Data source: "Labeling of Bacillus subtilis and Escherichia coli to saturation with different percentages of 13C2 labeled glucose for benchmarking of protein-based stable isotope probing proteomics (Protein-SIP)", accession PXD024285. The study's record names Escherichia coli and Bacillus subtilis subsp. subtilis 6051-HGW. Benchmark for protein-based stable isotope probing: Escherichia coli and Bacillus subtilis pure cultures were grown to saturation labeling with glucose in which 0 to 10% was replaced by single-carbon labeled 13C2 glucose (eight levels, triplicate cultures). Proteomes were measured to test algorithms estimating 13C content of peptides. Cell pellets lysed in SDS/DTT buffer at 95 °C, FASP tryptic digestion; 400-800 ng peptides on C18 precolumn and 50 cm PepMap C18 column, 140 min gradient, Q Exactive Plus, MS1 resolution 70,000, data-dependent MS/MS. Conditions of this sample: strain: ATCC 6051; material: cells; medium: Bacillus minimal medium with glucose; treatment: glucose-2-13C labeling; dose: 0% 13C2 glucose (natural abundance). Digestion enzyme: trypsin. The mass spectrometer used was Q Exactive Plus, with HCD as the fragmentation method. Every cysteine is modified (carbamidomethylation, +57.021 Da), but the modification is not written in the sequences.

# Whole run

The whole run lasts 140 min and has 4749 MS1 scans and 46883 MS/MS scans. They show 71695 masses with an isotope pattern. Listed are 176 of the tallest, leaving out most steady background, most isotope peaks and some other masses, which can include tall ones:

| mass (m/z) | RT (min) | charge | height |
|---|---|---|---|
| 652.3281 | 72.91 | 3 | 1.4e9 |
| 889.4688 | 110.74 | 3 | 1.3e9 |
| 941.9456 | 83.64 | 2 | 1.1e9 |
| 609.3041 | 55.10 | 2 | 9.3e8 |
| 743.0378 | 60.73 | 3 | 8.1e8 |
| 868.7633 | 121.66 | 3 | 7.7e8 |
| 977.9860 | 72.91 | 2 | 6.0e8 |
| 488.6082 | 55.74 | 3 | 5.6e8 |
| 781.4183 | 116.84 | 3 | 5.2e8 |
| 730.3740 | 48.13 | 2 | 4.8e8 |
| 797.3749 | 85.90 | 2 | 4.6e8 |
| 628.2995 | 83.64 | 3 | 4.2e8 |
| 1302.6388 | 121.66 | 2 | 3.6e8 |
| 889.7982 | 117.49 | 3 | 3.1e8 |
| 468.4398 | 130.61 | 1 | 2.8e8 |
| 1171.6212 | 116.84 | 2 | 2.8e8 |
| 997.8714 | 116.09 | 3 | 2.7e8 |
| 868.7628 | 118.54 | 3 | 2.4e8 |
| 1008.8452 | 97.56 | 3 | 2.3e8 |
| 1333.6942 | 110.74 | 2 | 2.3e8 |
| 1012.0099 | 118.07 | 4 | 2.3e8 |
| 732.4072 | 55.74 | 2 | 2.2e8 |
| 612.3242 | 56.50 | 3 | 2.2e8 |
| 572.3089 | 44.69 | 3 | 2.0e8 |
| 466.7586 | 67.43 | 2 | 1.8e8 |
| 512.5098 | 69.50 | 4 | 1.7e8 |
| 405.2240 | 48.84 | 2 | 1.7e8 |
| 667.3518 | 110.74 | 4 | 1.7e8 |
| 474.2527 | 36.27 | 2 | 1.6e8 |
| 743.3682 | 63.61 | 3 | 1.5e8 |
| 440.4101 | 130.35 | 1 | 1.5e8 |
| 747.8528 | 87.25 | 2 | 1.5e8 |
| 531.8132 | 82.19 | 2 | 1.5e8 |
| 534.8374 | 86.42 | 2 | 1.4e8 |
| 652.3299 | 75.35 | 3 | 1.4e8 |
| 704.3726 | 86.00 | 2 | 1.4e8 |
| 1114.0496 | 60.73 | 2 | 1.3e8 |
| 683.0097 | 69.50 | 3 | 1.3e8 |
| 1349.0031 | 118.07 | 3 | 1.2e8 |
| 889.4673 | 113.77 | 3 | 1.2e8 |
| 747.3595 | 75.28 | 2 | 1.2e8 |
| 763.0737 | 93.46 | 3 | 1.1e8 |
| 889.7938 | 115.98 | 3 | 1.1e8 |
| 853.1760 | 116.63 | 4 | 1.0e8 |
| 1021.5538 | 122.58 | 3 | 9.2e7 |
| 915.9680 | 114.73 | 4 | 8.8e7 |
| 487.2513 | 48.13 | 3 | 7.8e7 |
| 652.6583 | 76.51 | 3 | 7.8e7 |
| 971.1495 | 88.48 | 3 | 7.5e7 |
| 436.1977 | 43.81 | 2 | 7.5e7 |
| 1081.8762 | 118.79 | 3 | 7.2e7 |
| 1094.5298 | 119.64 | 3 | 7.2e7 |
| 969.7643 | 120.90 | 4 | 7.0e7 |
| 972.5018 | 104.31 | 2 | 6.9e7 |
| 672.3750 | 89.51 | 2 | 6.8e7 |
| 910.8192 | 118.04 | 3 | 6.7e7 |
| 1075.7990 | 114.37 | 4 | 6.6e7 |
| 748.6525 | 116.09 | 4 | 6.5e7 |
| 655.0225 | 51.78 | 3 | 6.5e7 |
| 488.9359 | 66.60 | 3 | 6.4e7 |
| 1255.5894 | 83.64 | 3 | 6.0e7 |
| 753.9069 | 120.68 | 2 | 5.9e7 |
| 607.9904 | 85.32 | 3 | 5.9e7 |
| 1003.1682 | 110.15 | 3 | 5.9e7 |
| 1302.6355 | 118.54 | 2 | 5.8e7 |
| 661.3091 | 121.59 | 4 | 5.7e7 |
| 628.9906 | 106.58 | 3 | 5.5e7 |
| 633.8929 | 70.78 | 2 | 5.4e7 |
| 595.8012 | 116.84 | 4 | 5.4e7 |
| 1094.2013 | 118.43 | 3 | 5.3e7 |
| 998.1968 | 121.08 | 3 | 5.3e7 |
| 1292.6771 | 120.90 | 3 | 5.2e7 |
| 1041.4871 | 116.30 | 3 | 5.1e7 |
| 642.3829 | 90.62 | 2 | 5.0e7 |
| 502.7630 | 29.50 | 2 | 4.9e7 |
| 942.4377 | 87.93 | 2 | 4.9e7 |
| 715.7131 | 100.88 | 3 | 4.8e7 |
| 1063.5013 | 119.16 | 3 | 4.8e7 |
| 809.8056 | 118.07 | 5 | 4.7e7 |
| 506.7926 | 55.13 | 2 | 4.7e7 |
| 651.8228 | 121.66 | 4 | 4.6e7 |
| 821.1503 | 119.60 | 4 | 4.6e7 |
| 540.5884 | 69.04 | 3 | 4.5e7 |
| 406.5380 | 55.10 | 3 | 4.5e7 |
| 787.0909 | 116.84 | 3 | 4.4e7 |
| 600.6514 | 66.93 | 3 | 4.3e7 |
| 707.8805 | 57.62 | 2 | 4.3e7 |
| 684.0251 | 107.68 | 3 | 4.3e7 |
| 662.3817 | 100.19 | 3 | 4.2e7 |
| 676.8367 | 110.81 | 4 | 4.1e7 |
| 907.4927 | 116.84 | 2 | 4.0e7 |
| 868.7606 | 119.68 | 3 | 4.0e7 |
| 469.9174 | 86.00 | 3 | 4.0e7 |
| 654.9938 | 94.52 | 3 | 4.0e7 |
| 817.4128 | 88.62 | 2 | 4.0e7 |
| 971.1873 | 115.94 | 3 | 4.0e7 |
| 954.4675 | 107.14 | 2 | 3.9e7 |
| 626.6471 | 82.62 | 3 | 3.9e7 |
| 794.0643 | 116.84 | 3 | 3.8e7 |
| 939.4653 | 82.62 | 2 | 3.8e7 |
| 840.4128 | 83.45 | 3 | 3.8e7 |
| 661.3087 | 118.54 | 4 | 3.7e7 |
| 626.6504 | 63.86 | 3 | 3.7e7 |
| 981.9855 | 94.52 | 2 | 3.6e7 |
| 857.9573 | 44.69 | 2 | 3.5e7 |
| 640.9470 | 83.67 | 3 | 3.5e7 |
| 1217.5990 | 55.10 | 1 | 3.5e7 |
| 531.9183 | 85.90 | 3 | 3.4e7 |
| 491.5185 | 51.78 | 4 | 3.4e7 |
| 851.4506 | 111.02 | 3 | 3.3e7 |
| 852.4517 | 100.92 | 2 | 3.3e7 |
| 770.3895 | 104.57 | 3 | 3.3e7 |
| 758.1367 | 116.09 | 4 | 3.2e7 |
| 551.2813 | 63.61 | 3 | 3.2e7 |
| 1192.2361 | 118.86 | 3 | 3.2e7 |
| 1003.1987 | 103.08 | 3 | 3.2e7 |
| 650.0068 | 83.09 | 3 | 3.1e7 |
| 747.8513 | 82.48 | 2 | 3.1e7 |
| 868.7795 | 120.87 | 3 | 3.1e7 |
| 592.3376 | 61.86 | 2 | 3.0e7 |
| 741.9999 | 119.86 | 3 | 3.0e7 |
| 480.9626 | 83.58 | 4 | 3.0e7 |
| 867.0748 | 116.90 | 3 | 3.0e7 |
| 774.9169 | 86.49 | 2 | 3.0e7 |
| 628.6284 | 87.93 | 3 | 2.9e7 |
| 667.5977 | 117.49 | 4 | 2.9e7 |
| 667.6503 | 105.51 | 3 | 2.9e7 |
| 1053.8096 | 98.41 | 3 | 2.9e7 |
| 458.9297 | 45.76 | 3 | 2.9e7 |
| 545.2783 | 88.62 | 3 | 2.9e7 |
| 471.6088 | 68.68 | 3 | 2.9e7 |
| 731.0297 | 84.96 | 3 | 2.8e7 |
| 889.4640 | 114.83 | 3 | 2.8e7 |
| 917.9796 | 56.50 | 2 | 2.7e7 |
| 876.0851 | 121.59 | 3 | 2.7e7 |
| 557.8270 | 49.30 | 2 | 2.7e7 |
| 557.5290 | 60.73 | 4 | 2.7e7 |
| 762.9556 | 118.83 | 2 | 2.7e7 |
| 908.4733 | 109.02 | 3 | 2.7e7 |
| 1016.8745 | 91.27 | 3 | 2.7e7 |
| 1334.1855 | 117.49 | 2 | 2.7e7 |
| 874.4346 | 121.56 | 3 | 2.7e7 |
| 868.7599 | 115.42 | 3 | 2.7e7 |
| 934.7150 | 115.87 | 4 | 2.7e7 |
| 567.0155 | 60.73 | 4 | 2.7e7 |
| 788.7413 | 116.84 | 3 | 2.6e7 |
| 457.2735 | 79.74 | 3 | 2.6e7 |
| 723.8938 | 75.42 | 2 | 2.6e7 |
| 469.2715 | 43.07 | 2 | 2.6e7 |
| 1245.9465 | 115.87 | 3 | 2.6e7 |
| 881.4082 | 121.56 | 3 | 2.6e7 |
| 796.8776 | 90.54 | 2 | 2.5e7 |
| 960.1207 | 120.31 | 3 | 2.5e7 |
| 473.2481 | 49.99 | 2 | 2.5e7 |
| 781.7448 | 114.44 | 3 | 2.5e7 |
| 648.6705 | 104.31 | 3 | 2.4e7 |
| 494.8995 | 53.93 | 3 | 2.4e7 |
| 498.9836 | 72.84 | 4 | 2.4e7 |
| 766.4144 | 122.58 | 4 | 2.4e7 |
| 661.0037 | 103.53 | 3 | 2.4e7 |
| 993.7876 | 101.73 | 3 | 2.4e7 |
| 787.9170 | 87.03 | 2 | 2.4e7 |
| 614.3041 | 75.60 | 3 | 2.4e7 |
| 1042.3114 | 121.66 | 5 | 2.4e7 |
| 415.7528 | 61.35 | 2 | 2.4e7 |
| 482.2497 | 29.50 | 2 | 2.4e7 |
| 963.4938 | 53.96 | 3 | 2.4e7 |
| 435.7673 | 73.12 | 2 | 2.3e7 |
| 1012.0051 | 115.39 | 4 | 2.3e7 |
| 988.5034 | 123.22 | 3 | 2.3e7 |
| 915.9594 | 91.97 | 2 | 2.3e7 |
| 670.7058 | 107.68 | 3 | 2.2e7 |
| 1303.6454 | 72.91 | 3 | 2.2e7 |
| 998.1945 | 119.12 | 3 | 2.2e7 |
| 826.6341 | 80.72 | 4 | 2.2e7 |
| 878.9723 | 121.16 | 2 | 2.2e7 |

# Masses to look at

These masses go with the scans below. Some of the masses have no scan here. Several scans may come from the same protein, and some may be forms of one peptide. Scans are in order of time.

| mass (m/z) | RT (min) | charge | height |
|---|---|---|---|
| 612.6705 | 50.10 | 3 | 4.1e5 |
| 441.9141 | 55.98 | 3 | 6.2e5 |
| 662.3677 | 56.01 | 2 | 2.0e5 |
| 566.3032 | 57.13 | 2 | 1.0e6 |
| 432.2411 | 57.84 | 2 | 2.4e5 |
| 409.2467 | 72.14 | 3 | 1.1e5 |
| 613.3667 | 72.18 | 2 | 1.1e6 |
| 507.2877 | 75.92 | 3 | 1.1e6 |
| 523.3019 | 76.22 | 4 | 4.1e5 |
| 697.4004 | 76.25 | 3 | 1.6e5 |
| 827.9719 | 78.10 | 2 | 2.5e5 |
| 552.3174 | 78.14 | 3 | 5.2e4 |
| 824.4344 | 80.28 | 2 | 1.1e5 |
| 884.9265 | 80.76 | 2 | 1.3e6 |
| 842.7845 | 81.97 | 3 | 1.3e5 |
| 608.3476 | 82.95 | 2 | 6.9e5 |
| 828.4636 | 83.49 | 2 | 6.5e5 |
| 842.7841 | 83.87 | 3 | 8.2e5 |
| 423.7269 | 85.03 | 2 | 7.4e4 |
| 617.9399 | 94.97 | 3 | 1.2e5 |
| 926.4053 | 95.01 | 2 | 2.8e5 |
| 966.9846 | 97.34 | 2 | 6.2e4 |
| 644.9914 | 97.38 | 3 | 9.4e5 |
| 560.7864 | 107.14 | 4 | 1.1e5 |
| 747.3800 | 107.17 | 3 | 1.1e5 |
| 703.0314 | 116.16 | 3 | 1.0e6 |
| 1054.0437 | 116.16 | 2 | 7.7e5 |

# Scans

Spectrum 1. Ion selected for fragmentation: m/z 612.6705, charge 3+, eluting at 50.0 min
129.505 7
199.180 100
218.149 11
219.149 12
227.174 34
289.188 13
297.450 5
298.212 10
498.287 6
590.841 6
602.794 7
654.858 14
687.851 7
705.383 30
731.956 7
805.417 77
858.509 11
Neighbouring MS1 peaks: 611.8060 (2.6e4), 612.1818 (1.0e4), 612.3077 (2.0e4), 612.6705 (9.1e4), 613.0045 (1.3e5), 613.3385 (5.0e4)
Fragment matches: 218.149 y2 +AK, 289.188 y3 +A, 858.509 y10, 498.287 y11^2 +H, 654.858 y15^2, 705.383 y16^2 +T, 805.417 y18^2 +AE, 227.174 b2 +II, 298.212 b3 +A, 199.180 a2
Candidate: IIAETGAGQHGVAAATVAAK
Match confidence: 0.90
From: Tryptophan synthase beta chain (trpB, P07600)

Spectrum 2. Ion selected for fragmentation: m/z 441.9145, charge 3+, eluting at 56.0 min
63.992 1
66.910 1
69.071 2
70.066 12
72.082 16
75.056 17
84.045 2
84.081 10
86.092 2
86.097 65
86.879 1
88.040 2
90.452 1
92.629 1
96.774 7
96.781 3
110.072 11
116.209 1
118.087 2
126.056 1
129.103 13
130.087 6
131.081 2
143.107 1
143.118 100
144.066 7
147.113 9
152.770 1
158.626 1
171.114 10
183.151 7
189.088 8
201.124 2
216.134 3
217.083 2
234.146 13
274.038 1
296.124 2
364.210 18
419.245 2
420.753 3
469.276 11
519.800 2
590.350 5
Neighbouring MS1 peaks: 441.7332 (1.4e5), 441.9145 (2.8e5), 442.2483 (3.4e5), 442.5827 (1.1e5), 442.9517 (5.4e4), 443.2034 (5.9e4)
Fragment matches: 147.113 y1 +K, 234.146 y2 +S, 590.350 y6, 364.210 y7^2 +H, 420.753 y8^2 +L, 469.276 y9^2 +P, 519.800 y10^2 +T, 171.114 b2 +GI, 129.103 y1-H2O, 130.087 y1-NH3, 216.134 y2-H2O, 143.118 a2, 189.088 DT-CO internal, 201.124 IS internal, 217.083 DT internal, 70.066 imm(P), 84.081 imm(K-NH3), 86.097 imm(L/I), 88.040 imm(D), 110.072 imm(H)
Candidate: GIDTPLHAATISK
Match confidence: 0.99
From: Tryptophan synthase beta chain (trpB, P07600)

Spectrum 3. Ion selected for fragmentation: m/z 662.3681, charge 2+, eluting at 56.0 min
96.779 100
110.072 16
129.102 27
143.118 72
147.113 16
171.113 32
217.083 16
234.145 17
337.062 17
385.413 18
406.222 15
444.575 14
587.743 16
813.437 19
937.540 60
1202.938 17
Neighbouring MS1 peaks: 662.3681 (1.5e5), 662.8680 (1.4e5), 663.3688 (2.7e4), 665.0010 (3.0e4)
The same neutral mass as scan 2, at another charge and at about the same time. Recurring here: scan 2's b2, y1 and y2.
Fragment matches: 147.113 y1 +K, 234.145 y2 +S, 937.540 y9, 171.113 b2 +GI, 129.102 y1-H2O, 143.118 a2, 217.083 DT internal, 110.072 imm(H)
Candidate: GIDTPLHAATISK
Match confidence: 0.90
From: Tryptophan synthase beta chain (trpB, P07600)

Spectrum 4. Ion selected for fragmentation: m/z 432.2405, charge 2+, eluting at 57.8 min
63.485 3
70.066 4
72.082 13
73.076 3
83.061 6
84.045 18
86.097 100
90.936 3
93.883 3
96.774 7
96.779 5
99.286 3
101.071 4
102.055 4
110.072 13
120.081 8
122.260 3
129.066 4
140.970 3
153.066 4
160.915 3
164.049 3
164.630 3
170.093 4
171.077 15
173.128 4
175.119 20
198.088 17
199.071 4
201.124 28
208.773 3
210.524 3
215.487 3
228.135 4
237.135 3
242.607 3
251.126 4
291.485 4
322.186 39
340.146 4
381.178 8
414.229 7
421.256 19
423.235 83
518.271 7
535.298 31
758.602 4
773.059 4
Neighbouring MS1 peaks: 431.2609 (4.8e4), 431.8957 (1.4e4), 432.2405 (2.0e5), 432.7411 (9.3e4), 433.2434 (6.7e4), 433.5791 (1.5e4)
Fragment matches: 175.119 y1 +R, 322.186 y2 +F, 421.256 y3 +V, 535.298 y4 +N, 518.271 y4-NH3, 198.088 b2-H2O, 199.071 b2-NH3, 101.071 a1, 423.235 parent-H2O^2, 173.128 SL-CO internal, 201.124 SL internal, 228.135 LN internal, 72.082 imm(V), 84.045 imm(Q-NH3), 86.097 imm(L/I), 120.081 imm(F)
Candidate: QSLNVFR
Match confidence: 0.95
From: Tryptophan synthase beta chain (trpB, P07600)

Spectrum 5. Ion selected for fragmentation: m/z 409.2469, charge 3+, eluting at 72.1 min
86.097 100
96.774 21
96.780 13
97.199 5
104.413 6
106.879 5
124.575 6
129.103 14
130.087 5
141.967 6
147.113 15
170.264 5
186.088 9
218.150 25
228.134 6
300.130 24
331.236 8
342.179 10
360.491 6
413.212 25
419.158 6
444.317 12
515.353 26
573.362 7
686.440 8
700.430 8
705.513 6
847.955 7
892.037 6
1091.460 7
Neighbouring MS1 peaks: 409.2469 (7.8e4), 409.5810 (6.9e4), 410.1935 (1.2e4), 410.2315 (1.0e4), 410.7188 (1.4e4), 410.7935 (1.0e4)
Fragment matches: 147.113 y1 +K, 218.150 y2 +A, 331.236 y3 +L, 444.317 y4 +L, 515.353 y5 +A, 700.430 y7 +GQ, 228.134 b2 +IN, 342.179 b3 +N, 413.212 b4 +A, 129.103 y1-H2O, 130.087 y1-NH3, 186.088 NA internal, 300.130 NNA internal, 86.097 imm(L/I)
Candidate: INNALGQALLAK
Match confidence: 0.99
From: Tryptophan synthase beta chain (trpB, P07600)

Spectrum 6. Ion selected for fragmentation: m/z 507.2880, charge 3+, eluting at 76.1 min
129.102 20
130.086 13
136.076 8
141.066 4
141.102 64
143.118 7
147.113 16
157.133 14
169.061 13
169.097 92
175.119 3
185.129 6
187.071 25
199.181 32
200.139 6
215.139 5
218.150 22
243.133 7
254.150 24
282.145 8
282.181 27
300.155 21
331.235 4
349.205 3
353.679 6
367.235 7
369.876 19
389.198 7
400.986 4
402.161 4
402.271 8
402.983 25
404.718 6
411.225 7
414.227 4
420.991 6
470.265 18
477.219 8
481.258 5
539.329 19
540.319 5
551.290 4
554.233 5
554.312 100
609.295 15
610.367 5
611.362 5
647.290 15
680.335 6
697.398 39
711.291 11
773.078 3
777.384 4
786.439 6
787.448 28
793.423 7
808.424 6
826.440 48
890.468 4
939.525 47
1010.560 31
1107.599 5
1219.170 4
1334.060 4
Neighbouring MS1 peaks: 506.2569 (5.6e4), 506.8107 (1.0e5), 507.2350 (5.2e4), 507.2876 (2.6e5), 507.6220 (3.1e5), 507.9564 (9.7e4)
Fragment matches: 147.113 y1 +K, 218.150 y2 +A, 331.235 y3 +L, 402.271 y4 +A, 539.329 y5 +H, 610.367 y6 +A, 697.398 y7 +S, 349.205 y7^2, 826.440 y8 +E, 939.525 y9 +I, 470.265 y9^2, 1010.560 y10 +A, 554.312 y11^2 +P, 187.071 b2 +EG, 300.155 b3 +I, 129.102 y1-H2O, 130.086 y1-NH3, 200.139 y2-H2O, 808.424 y8-H2O, 404.718 y8-H2O^2, 169.061 b2-H2O, 282.145 b3-H2O, 141.102 PA-CO internal, 157.133 AI-CO internal, 169.097 PA internal, 185.129 AI internal, 215.139 IE-CO internal, 243.133 IE internal, 282.181 LPA internal, 411.225 PAIE internal
Candidate: EGILPAIESAHALAK
Match confidence: 0.99
From: Tryptophan synthase beta chain (trpB, P07600)

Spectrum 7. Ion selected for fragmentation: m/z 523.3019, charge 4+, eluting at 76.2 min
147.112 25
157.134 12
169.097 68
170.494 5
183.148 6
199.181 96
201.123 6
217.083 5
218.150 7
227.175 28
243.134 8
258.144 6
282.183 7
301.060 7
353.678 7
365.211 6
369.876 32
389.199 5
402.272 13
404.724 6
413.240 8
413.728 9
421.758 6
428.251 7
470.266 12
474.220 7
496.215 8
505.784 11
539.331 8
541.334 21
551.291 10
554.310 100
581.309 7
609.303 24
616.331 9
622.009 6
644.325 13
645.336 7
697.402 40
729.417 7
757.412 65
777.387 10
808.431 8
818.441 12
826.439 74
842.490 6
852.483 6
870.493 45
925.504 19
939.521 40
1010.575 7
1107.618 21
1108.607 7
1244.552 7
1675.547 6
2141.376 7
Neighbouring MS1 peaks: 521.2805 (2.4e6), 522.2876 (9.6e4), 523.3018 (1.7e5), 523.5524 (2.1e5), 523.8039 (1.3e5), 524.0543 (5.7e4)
Compared with scan 6, this peptide measures about 570.34 Da heavier. Recurring here: that scan's y4, y5, y7, y8, y9, y9^2, y10 and y11^2. Moved by the same mass: scan 6's b2 to 757.412 (b7 here), b3 to 870.493 (b8 here).
Fragment matches: 147.112 y1 +K, 218.150 y2 +A, 402.272 y4 +AL, 539.331 y5 +H, 697.402 y7 +SA, 826.439 y8 +E, 413.728 y8^2, 939.521 y9 +I, 470.266 y9^2, 1010.575 y10 +A, 505.784 y10^2, 1107.618 y11 +P, 554.310 y11^2, 369.876 y11^3, 622.009 y18^3, 227.175 b2 +LL, 757.412 b7, 870.493 b8 +I, 201.123 y2-NH3, 808.431 y8-H2O, 404.724 y8-H2O^2, 852.483 b8-H2O, 199.181 a2, 729.417 a7, 169.097 PA internal, 217.083 SE internal, 243.134 IE internal, 258.144 EK internal, 282.183 LPA internal, 413.240 EGIL internal, 428.251 KEGI internal, 474.220 SEKE internal
Candidate: LLSEKEGILPAIESAHALAK
Match confidence: 0.99
From: Tryptophan synthase beta chain (trpB, P07600)

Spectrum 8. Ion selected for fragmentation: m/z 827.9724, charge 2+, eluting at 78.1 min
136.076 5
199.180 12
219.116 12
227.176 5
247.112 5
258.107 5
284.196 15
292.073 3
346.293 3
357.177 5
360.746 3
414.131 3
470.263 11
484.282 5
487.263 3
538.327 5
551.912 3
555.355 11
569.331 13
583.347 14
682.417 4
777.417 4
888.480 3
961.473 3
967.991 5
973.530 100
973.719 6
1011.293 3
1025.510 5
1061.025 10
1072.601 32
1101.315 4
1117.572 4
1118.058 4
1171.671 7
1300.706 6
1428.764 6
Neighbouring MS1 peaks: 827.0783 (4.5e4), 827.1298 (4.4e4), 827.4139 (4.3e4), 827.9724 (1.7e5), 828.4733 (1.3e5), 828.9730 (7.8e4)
Fragment matches: 777.417 y8, 973.530 y10 +PV, 487.263 y10^2, 1072.601 y11 +V, 1171.671 y12 +V, 1300.706 y13 +E, 1428.764 y15 +GA, 227.176 b2 +LL, 284.196 b3 +G, 484.282 b5 +AE, 583.347 b6 +V, 682.417 b7 +V, 199.180 a2, 555.355 a6, 258.107 GAE internal, 357.177 GAEV internal
Candidate: LLGAEVVPVTSGNGTLK
Match confidence: 0.90
From: Tryptophan synthase beta chain (trpB, P07600)

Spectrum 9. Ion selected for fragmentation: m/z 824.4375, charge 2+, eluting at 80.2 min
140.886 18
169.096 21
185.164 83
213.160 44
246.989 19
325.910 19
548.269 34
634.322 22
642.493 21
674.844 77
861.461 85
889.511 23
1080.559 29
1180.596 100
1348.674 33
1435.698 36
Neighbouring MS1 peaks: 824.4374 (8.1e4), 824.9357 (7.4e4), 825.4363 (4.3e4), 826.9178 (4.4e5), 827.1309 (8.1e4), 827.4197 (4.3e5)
Fragment matches: 548.269 y5, 861.461 y8 +SIL, 1180.596 y11 +TSM, 1348.674 y13 +PA, 674.844 y13^2, 1435.698 y14 +S, 213.160 b2 +IV, 185.164 a2, 169.096 PA internal
Candidate: IVSPATSMSILSNEAK
Match confidence: 0.90
From: Putative carboxypeptidase YocD (yocD, O35046)

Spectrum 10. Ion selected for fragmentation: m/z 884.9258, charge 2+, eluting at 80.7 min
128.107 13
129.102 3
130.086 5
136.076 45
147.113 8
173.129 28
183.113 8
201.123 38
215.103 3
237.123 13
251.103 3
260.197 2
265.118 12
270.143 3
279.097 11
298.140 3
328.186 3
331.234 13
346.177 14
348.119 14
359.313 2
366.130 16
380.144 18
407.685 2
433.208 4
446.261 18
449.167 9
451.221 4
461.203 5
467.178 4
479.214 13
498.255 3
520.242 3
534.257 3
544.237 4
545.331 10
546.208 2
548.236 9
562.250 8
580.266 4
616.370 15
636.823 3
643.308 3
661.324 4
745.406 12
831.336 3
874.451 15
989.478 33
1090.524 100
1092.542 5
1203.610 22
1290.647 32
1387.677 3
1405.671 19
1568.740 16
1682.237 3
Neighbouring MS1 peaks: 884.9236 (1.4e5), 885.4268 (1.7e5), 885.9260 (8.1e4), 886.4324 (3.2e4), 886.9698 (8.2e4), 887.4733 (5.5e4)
Fragment matches: 147.113 y1 +K, 260.197 y2 +L, 331.234 y3 +A, 446.261 y4 +D, 545.331 y5 +V, 616.370 y6 +A, 745.406 y7 +E, 874.451 y8 +E, 989.478 y9 +D, 1090.524 y10 +T, 1203.610 y11 +I, 1290.647 y12 +S, 1405.671 y13 +D, 1568.740 y14 +Y, 201.123 b2 +VT, 479.214 b4 +YD, 129.102 y1-H2O, 130.086 y1-NH3, 636.823 y12-H2O^2, 183.113 b2-H2O, 346.177 b3-H2O, 461.203 b4-H2O, 548.236 b5-H2O, 661.324 b6-H2O, 173.129 a2, 451.221 a4, 215.103 VD internal, 237.123 TY-CO internal, 251.103 YD-CO internal, 265.118 TY internal, 279.097 YD internal, 348.119 YDS-H2O internal, 366.130 YDS internal, 380.144 TYD internal, 467.178 TYDS internal, 136.076 imm(Y)
Candidate: VTYDSITDEEAVDALK
Match confidence: 0.99
From: Tryptophan synthase beta chain (trpB, P07600)

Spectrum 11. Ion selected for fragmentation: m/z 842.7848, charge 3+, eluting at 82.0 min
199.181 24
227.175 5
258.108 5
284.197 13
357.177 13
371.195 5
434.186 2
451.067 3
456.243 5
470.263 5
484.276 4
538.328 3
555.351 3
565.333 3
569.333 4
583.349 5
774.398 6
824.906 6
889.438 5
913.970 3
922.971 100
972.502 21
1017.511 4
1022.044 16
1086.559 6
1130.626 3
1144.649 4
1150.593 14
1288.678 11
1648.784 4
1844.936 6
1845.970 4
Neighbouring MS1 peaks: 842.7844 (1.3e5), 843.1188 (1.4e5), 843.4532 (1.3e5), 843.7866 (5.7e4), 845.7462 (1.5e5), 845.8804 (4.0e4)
Relative to scan 8, the neutral mass is about 871.40 Da heavier. Recurring here: scan 8's b2, b3, b5 and b6. Moved by the same mass, divided by the ion's charge: that scan's y10 to 1844.936 (y18 here), y10^2 to 922.971 (y18^2 here).
Fragment matches: 774.398 y7, 889.438 y8 +D, 1130.626 y10 +LK, 1288.678 y12 +GT, 824.906 y16^2, 1844.936 y18 +PV, 922.971 y18^2, 972.502 y19^2 +V, 1022.044 y20^2 +V, 1086.559 y21^2 +E, 1150.593 y23^2 +GA, 227.175 b2 +LL, 284.197 b3 +G, 484.276 b5 +AE, 583.349 b6 +V, 913.970 y18-H2O^2, 565.333 b6-H2O, 199.181 a2, 555.351 a6, 258.108 GAE internal, 357.177 GAEV internal, 371.195 LGAE internal
Candidate: LLGAEVVPVTSGN(deam)GTLKDATNEAIR
Match confidence: 0.85
From: Tryptophan synthase beta chain (trpB, P07600)

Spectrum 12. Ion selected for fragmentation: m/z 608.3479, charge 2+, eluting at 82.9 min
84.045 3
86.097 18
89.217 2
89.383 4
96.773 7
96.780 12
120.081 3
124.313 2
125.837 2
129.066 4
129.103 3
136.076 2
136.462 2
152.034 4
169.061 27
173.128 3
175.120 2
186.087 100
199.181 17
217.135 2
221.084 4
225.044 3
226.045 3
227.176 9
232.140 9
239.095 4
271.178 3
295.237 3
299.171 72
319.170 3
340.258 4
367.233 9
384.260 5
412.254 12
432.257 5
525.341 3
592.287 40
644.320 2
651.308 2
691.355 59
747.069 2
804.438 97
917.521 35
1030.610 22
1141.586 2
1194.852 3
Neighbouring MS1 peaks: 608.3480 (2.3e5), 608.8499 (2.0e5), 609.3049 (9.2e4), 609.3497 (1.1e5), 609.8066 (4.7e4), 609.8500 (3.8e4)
Fragment matches: 175.120 y1 +R, 232.140 y2 +G, 319.170 y3 +S, 432.257 y4 +L, 592.287 y5 +C, 691.355 y6 +V, 804.438 y7 +L, 917.521 y8 +I, 1030.610 y9 +L, 186.087 b2 +GQ, 299.171 b3 +L, 412.254 b4 +I, 525.341 b5 +L, 169.061 b2-NH3, 271.178 a3, 384.260 a4, 199.181 LI-CO internal, 227.176 LI internal, 340.258 LIL internal, 84.045 imm(Q-NH3), 86.097 imm(L/I)
Candidate: GQLILVCLSGR
Match confidence: 0.99
From: Tryptophan synthase beta chain (trpB, P07600)

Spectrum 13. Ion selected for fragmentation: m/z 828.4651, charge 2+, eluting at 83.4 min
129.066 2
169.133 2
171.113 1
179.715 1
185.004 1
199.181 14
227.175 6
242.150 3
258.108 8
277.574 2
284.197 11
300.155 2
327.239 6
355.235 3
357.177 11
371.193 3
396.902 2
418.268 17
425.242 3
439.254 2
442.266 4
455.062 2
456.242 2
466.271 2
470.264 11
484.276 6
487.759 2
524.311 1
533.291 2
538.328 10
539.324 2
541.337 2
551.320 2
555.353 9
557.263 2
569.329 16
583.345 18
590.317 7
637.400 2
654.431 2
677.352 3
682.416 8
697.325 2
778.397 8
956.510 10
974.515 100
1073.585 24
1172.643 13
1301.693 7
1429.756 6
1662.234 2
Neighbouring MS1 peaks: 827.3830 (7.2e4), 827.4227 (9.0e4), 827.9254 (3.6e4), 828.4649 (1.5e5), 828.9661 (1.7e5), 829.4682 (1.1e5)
Compared with scan 8, this peptide measures about 0.99 Da heavier. Recurring here: scan 8's b2, b3, b5, b6 and b7. Shifted by that mass, divided by the ion's charge: that scan's y8 to 778.397, y10 to 974.515, y10^2 to 487.759, y11 to 1073.585, y12 to 1172.643.
Fragment matches: 418.268 y4, 533.291 y5 +N(deam), 590.317 y6 +G, 677.352 y7 +S, 778.397 y8 +T, 974.515 y10 +PV, 487.759 y10^2, 1073.585 y11 +V, 1172.643 y12 +V, 1301.693 y13 +E, 1429.756 y15 +GA, 227.175 b2 +LL, 284.197 b3 +G, 355.235 b4 +A, 484.276 b5 +E, 583.345 b6 +V, 682.416 b7 +V, 956.510 y10-H2O, 466.271 b5-H2O, 199.181 a2, 327.239 a4, 555.353 a6, 129.066 GA internal, 171.113 LG internal, 242.150 LGA internal, 258.108 GAE internal, 300.155 AEV internal, 357.177 GAEV internal, 371.193 LGAE internal, 425.242 EVVP internal
Candidate: LLGAEVVPVTSGN(deam)GTLK
Match confidence: 0.99
From: Tryptophan synthase beta chain (trpB, P07600)

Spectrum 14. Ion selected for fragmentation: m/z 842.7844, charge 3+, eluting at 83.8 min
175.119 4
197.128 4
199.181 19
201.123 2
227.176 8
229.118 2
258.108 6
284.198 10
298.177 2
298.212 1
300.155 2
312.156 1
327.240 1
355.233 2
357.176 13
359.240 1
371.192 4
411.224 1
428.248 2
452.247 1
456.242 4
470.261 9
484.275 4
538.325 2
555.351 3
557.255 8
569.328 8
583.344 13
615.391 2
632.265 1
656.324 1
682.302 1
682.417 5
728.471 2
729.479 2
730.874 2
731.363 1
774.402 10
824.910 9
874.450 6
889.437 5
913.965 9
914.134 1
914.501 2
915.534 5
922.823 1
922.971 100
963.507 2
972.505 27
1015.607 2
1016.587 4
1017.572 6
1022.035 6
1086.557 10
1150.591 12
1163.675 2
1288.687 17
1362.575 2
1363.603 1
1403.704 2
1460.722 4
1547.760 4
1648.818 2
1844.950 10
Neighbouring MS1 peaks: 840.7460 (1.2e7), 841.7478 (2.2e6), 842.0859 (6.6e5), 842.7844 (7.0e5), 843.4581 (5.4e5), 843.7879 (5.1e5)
The same precursor as scan 11, but 2 min later. The peaks in common include that scan's y12, y16^2, y18, y18^2, y19^2, y20^2, y21^2 and y23^2.
Fragment matches: 175.119 y1 +R, 359.240 y3 +AI, 774.402 y7, 889.437 y8 +D, 1288.687 y12, 1403.704 y13 +N(deam), 1460.722 y14 +G, 730.874 y14^2, 1547.760 y15 +S, 1648.818 y16 +T, 824.910 y16^2, 874.450 y17^2 +V, 1844.950 y18 +P, 922.971 y18^2, 972.505 y19^2 +V, 1022.035 y20^2 +V, 1086.557 y21^2 +E, 1150.591 y23^2 +GA, 227.176 b2 +LL, 284.198 b3 +G, 355.233 b4 +A, 484.275 b5 +E, 583.344 b6 +V, 682.417 b7 +V, 913.965 y18-H2O^2, 963.507 y19-H2O^2, 199.181 a2, 327.240 a4, 555.351 a6, 197.128 VP internal, 201.123 VT internal, 229.118 EV internal, 258.108 GAE internal, 298.177 PVT internal, 300.155 AEV internal, 357.176 GAEV internal, 371.192 LGAE internal, 428.248 LKDA internal, 557.255 PVTSGN(deam) internal
Candidate: LLGAEVVPVTSGN(deam)GTLKDATNEAIR
Match confidence: 0.98
From: Tryptophan synthase beta chain (trpB, P07600)

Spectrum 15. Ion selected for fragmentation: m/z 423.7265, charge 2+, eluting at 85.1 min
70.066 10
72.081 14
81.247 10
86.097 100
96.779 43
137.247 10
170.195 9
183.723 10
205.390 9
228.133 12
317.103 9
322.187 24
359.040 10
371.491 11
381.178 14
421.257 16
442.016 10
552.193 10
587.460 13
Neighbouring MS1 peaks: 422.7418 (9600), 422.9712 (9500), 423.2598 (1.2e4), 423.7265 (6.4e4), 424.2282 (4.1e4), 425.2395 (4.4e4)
Fragment matches: 322.187 y2 +FR, 421.257 y3 +V, 228.133 LN internal, 72.081 imm(V), 86.097 imm(L/I)
Candidate: (pyro)-QSLNVFR
Match confidence: 0.90
From: Tryptophan synthase beta chain (trpB, P07600)

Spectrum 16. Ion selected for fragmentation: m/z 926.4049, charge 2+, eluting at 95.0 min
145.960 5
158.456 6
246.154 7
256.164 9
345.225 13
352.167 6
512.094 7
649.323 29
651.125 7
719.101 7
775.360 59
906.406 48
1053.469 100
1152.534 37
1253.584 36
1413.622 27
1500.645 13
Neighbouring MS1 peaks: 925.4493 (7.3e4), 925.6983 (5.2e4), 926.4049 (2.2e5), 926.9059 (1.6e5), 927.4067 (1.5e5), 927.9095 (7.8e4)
Fragment matches: 246.154 y2 +AR, 345.225 y3 +V, 775.360 y7, 906.406 y8 +M, 1053.469 y9 +F, 1152.534 y10 +V, 1253.584 y11 +T, 1413.622 y12 +C, 1500.645 y13 +S, 352.167 b3 +FGF
Candidate: FGFSCTVFMGEEDVAR
Match confidence: 0.99
From: Tryptophan synthase beta chain (trpB, P07600)

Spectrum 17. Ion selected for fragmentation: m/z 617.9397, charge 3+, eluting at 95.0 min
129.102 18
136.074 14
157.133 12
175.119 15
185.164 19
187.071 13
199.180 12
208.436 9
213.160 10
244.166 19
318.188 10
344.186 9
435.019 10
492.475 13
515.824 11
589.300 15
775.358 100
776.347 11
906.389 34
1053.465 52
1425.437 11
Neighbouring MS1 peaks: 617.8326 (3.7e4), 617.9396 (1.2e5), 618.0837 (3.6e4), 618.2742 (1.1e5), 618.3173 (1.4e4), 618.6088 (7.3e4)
Same neutral mass as scan 16, at another charge and at about the same time. Recurring here: scan 16's y7, y8 and y9.
Fragment matches: 175.119 y1 +R, 589.300 y5, 775.358 y7 +GE, 906.389 y8 +M, 1053.465 y9 +F, 187.071 GE internal
Candidate: FGFSCTVFMGEEDVAR
Match confidence: 0.90
From: Tryptophan synthase beta chain (trpB, P07600)

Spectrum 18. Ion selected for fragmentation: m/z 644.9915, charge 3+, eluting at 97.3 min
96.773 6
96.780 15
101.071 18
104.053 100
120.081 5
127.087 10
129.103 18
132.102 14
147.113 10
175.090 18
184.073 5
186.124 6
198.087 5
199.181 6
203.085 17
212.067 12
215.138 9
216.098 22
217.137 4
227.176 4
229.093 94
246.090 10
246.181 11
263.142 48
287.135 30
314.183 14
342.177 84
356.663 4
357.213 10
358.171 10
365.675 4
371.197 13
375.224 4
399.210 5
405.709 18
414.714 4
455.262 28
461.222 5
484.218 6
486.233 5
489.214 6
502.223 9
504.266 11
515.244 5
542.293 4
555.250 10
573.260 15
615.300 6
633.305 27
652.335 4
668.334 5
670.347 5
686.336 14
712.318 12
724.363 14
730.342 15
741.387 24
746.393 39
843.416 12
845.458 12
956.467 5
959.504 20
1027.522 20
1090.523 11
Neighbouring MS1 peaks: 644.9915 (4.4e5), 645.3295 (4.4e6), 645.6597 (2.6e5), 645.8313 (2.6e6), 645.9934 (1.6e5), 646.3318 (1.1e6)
Fragment matches: 147.113 y1 +K, 246.181 y2 +V, 375.224 y3 +E, 504.266 y4 +E, 633.305 y5 +E, 746.393 y6 +L, 845.458 y7 +V, 959.504 y8 +N, 515.244 b5, 730.342 b7 +NT, 365.675 b7^2, 843.416 b8 +L, 129.103 y1-H2O, 357.213 y3-H2O, 615.300 y5-H2O, 414.714 y7-NH3^2, 712.318 b7-H2O, 356.663 b7-H2O^2, 104.053 imm(M)
Candidate: GDKDVNTLMNVLEEEVK
Match confidence: 0.99
From: Tryptophan synthase beta chain (trpB, P07600)

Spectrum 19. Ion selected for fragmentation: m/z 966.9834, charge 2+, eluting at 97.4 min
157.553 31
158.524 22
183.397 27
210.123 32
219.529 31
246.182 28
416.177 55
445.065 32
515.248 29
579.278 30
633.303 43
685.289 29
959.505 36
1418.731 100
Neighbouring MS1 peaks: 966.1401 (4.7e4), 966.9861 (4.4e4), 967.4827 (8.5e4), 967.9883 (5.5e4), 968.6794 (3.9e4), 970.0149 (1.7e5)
The same neutral mass as scan 18, in a different charge state and at about the same time. Recurring here: that scan's b5, y2, y5 and y8.
Fragment matches: 246.182 y2 +VK, 633.303 y5 +EEE, 959.505 y8 +NVL, 1418.731 y12, 416.177 b4, 515.248 b5 +V
Candidate: GDKDVNTLMNVLEEEVK
Match confidence: 0.90
From: Tryptophan synthase beta chain (trpB, P07600)

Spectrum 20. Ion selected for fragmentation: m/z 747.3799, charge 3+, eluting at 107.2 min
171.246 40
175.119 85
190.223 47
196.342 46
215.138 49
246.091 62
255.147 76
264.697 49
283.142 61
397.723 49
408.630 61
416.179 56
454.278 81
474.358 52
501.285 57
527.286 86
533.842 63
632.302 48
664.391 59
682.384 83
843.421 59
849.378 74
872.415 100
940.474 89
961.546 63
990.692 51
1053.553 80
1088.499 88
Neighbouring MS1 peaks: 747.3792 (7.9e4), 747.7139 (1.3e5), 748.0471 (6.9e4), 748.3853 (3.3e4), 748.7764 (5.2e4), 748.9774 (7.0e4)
Relative to scan 18, the neutral mass is about 307.17 Da heavier. The peaks in common include scan 18's b8. Moved by the same mass: that scan's y1 to 454.278 (y4 here), y3 to 682.384 (y6 here), y5 to 940.474 (y8 here), y6 to 1053.553 (y9 here).
Fragment matches: 255.147 y2 +HV, 454.278 y4 +KA, 682.384 y6 +EV, 940.474 y8 +EE, 1053.553 y9 +L, 527.286 y9^2, 416.179 b4, 843.421 b8, 1088.499 b10 +MN, 664.391 y6-H2O, 283.142 b3-H2O, 215.138 TL internal, 246.091 MN internal
Candidate: GDKDVNTLMNVLEEEVKAHV
Match confidence: 0.90
From: Tryptophan synthase beta chain (trpB, P07600)

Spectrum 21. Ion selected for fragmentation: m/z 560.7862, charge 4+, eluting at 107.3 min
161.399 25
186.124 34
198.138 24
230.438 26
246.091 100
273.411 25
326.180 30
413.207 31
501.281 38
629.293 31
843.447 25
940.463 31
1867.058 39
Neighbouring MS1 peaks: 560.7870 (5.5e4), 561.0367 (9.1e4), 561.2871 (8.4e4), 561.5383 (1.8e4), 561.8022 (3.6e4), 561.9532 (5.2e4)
Fragment matches: 326.180 y3 +AHV, 940.463 y8, 629.293 b6, 413.207 b8-H2O^2
Candidate: GDKDVNTLMNVLEEEVKAHV
Match confidence: 0.60
From: Tryptophan synthase beta chain (trpB, P07600), if the peptide is right

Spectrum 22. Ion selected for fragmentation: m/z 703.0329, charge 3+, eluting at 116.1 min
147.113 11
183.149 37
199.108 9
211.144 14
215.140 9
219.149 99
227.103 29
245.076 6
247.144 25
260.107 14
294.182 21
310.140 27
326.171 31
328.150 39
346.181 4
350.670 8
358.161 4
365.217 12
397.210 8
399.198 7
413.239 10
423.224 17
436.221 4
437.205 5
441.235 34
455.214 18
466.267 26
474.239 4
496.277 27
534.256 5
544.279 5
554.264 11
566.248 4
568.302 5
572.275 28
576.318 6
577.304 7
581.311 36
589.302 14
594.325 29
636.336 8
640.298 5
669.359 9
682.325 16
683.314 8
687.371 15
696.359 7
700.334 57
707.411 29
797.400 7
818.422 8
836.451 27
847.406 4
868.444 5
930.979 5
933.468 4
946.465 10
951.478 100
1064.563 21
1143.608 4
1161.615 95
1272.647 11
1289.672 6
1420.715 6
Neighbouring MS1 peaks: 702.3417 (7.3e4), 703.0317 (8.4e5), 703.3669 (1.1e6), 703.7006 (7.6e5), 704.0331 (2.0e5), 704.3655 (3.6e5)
Fragment matches: 147.113 y1 +K, 294.182 y2 +F, 365.217 y3 +A, 466.267 y4 +T, 594.325 y5 +Q, 707.411 y6 +I, 836.451 y7 +E, 951.478 y8 +D, 1064.563 y9 +L, 1161.615 y10 +P, 581.311 y10^2, 1289.672 y11 +Q, 1420.715 y12 +M, 930.979 y16^2, 247.144 b2 +FV, 687.371 b6, 946.465 b8 +MQ, 576.318 y5-H2O, 577.304 y5-NH3, 933.468 y8-H2O, 1143.608 y10-H2O, 1272.647 y11-NH3, 636.336 y11-H2O^2, 669.359 b6-H2O, 219.149 a2, 183.149 PL-CO internal, 199.108 PE-CO internal, 211.144 PL internal, 215.140 TL internal, 227.103 PE internal, 245.076 DE internal, 260.107 MQ internal, 310.140 PET-H2O internal, 326.171 VPE internal, 328.150 PET internal, 346.181 TLM internal, 358.161 LDE internal, 441.235 PETL internal, 455.214 PLDE internal, 474.239 TLMQ internal, 568.302 PLDEI internal, 572.275 PETLM internal, 696.359 PLDEIQ internal, 700.334 PETLMQ internal
Candidate: FVPETLMQPLDEIQTAFK
Match confidence: 0.99
From: Tryptophan synthase beta chain (trpB, P07600)

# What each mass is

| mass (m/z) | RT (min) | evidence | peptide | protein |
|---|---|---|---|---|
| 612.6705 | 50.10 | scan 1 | IIAETGAGQHGVAAATVAAK | trpB |
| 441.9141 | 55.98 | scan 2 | GIDTPLHAATISK | trpB |
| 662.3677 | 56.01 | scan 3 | GIDTPLHAATISK | trpB |
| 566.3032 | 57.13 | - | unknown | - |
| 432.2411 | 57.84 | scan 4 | QSLNVFR | trpB |
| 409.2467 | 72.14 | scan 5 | INNALGQALLAK | trpB |
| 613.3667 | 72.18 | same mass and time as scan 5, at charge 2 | INNALGQALLAK | trpB |
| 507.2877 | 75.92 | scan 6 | EGILPAIESAHALAK | trpB |
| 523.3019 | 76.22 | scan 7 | LLSEKEGILPAIESAHALAK | trpB |
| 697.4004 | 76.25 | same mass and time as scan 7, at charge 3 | LLSEKEGILPAIESAHALAK | trpB |
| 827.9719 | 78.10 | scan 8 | LLGAEVVPVTSGNGTLK | trpB |
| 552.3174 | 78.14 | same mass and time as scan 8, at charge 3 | LLGAEVVPVTSGNGTLK | trpB |
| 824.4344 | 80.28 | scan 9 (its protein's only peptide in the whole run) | IVSPATSMSILSNEAK | yocD (rests on one peptide) |
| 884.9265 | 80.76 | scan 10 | VTYDSITDEEAVDALK | trpB |
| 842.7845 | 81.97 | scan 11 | LLGAEVVPVTSGN(deam)GTLKDATNEAIR | trpB |
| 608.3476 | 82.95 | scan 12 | GQLILVCLSGR | trpB |
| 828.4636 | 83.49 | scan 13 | LLGAEVVPVTSGN(deam)GTLK | trpB |
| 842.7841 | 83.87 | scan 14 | LLGAEVVPVTSGN(deam)GTLKDATNEAIR | trpB |
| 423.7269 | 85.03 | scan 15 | (pyro)-QSLNVFR | trpB |
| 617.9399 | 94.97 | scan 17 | FGFSCTVFMGEEDVAR | trpB |
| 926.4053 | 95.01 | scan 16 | FGFSCTVFMGEEDVAR | trpB |
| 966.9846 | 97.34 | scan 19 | GDKDVNTLMNVLEEEVK | trpB |
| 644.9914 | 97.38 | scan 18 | GDKDVNTLMNVLEEEVK | trpB |
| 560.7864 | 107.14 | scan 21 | GDKDVNTLMNVLEEEVKAHV (uncertain) | trpB, if the peptide is right |
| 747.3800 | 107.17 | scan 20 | GDKDVNTLMNVLEEEVKAHV | trpB |
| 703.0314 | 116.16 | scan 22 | FVPETLMQPLDEIQTAFK | trpB |
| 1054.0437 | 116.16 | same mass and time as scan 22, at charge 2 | FVPETLMQPLDEIQTAFK | trpB |

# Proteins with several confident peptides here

- Scans 1, 2, 3, 4, 5, 6, 7, 8, 10, 11, 12, 13, 14, 15, 16, 17, 18, 19, 20 and 22: 14 peptides of Tryptophan synthase beta chain (trpB, P07600). These scans cover residues 18-35, 91-102, 109-151, 154-178, 263-275, 324-359 and 370-400 of its 400 residues. Scan 21 may belong here too.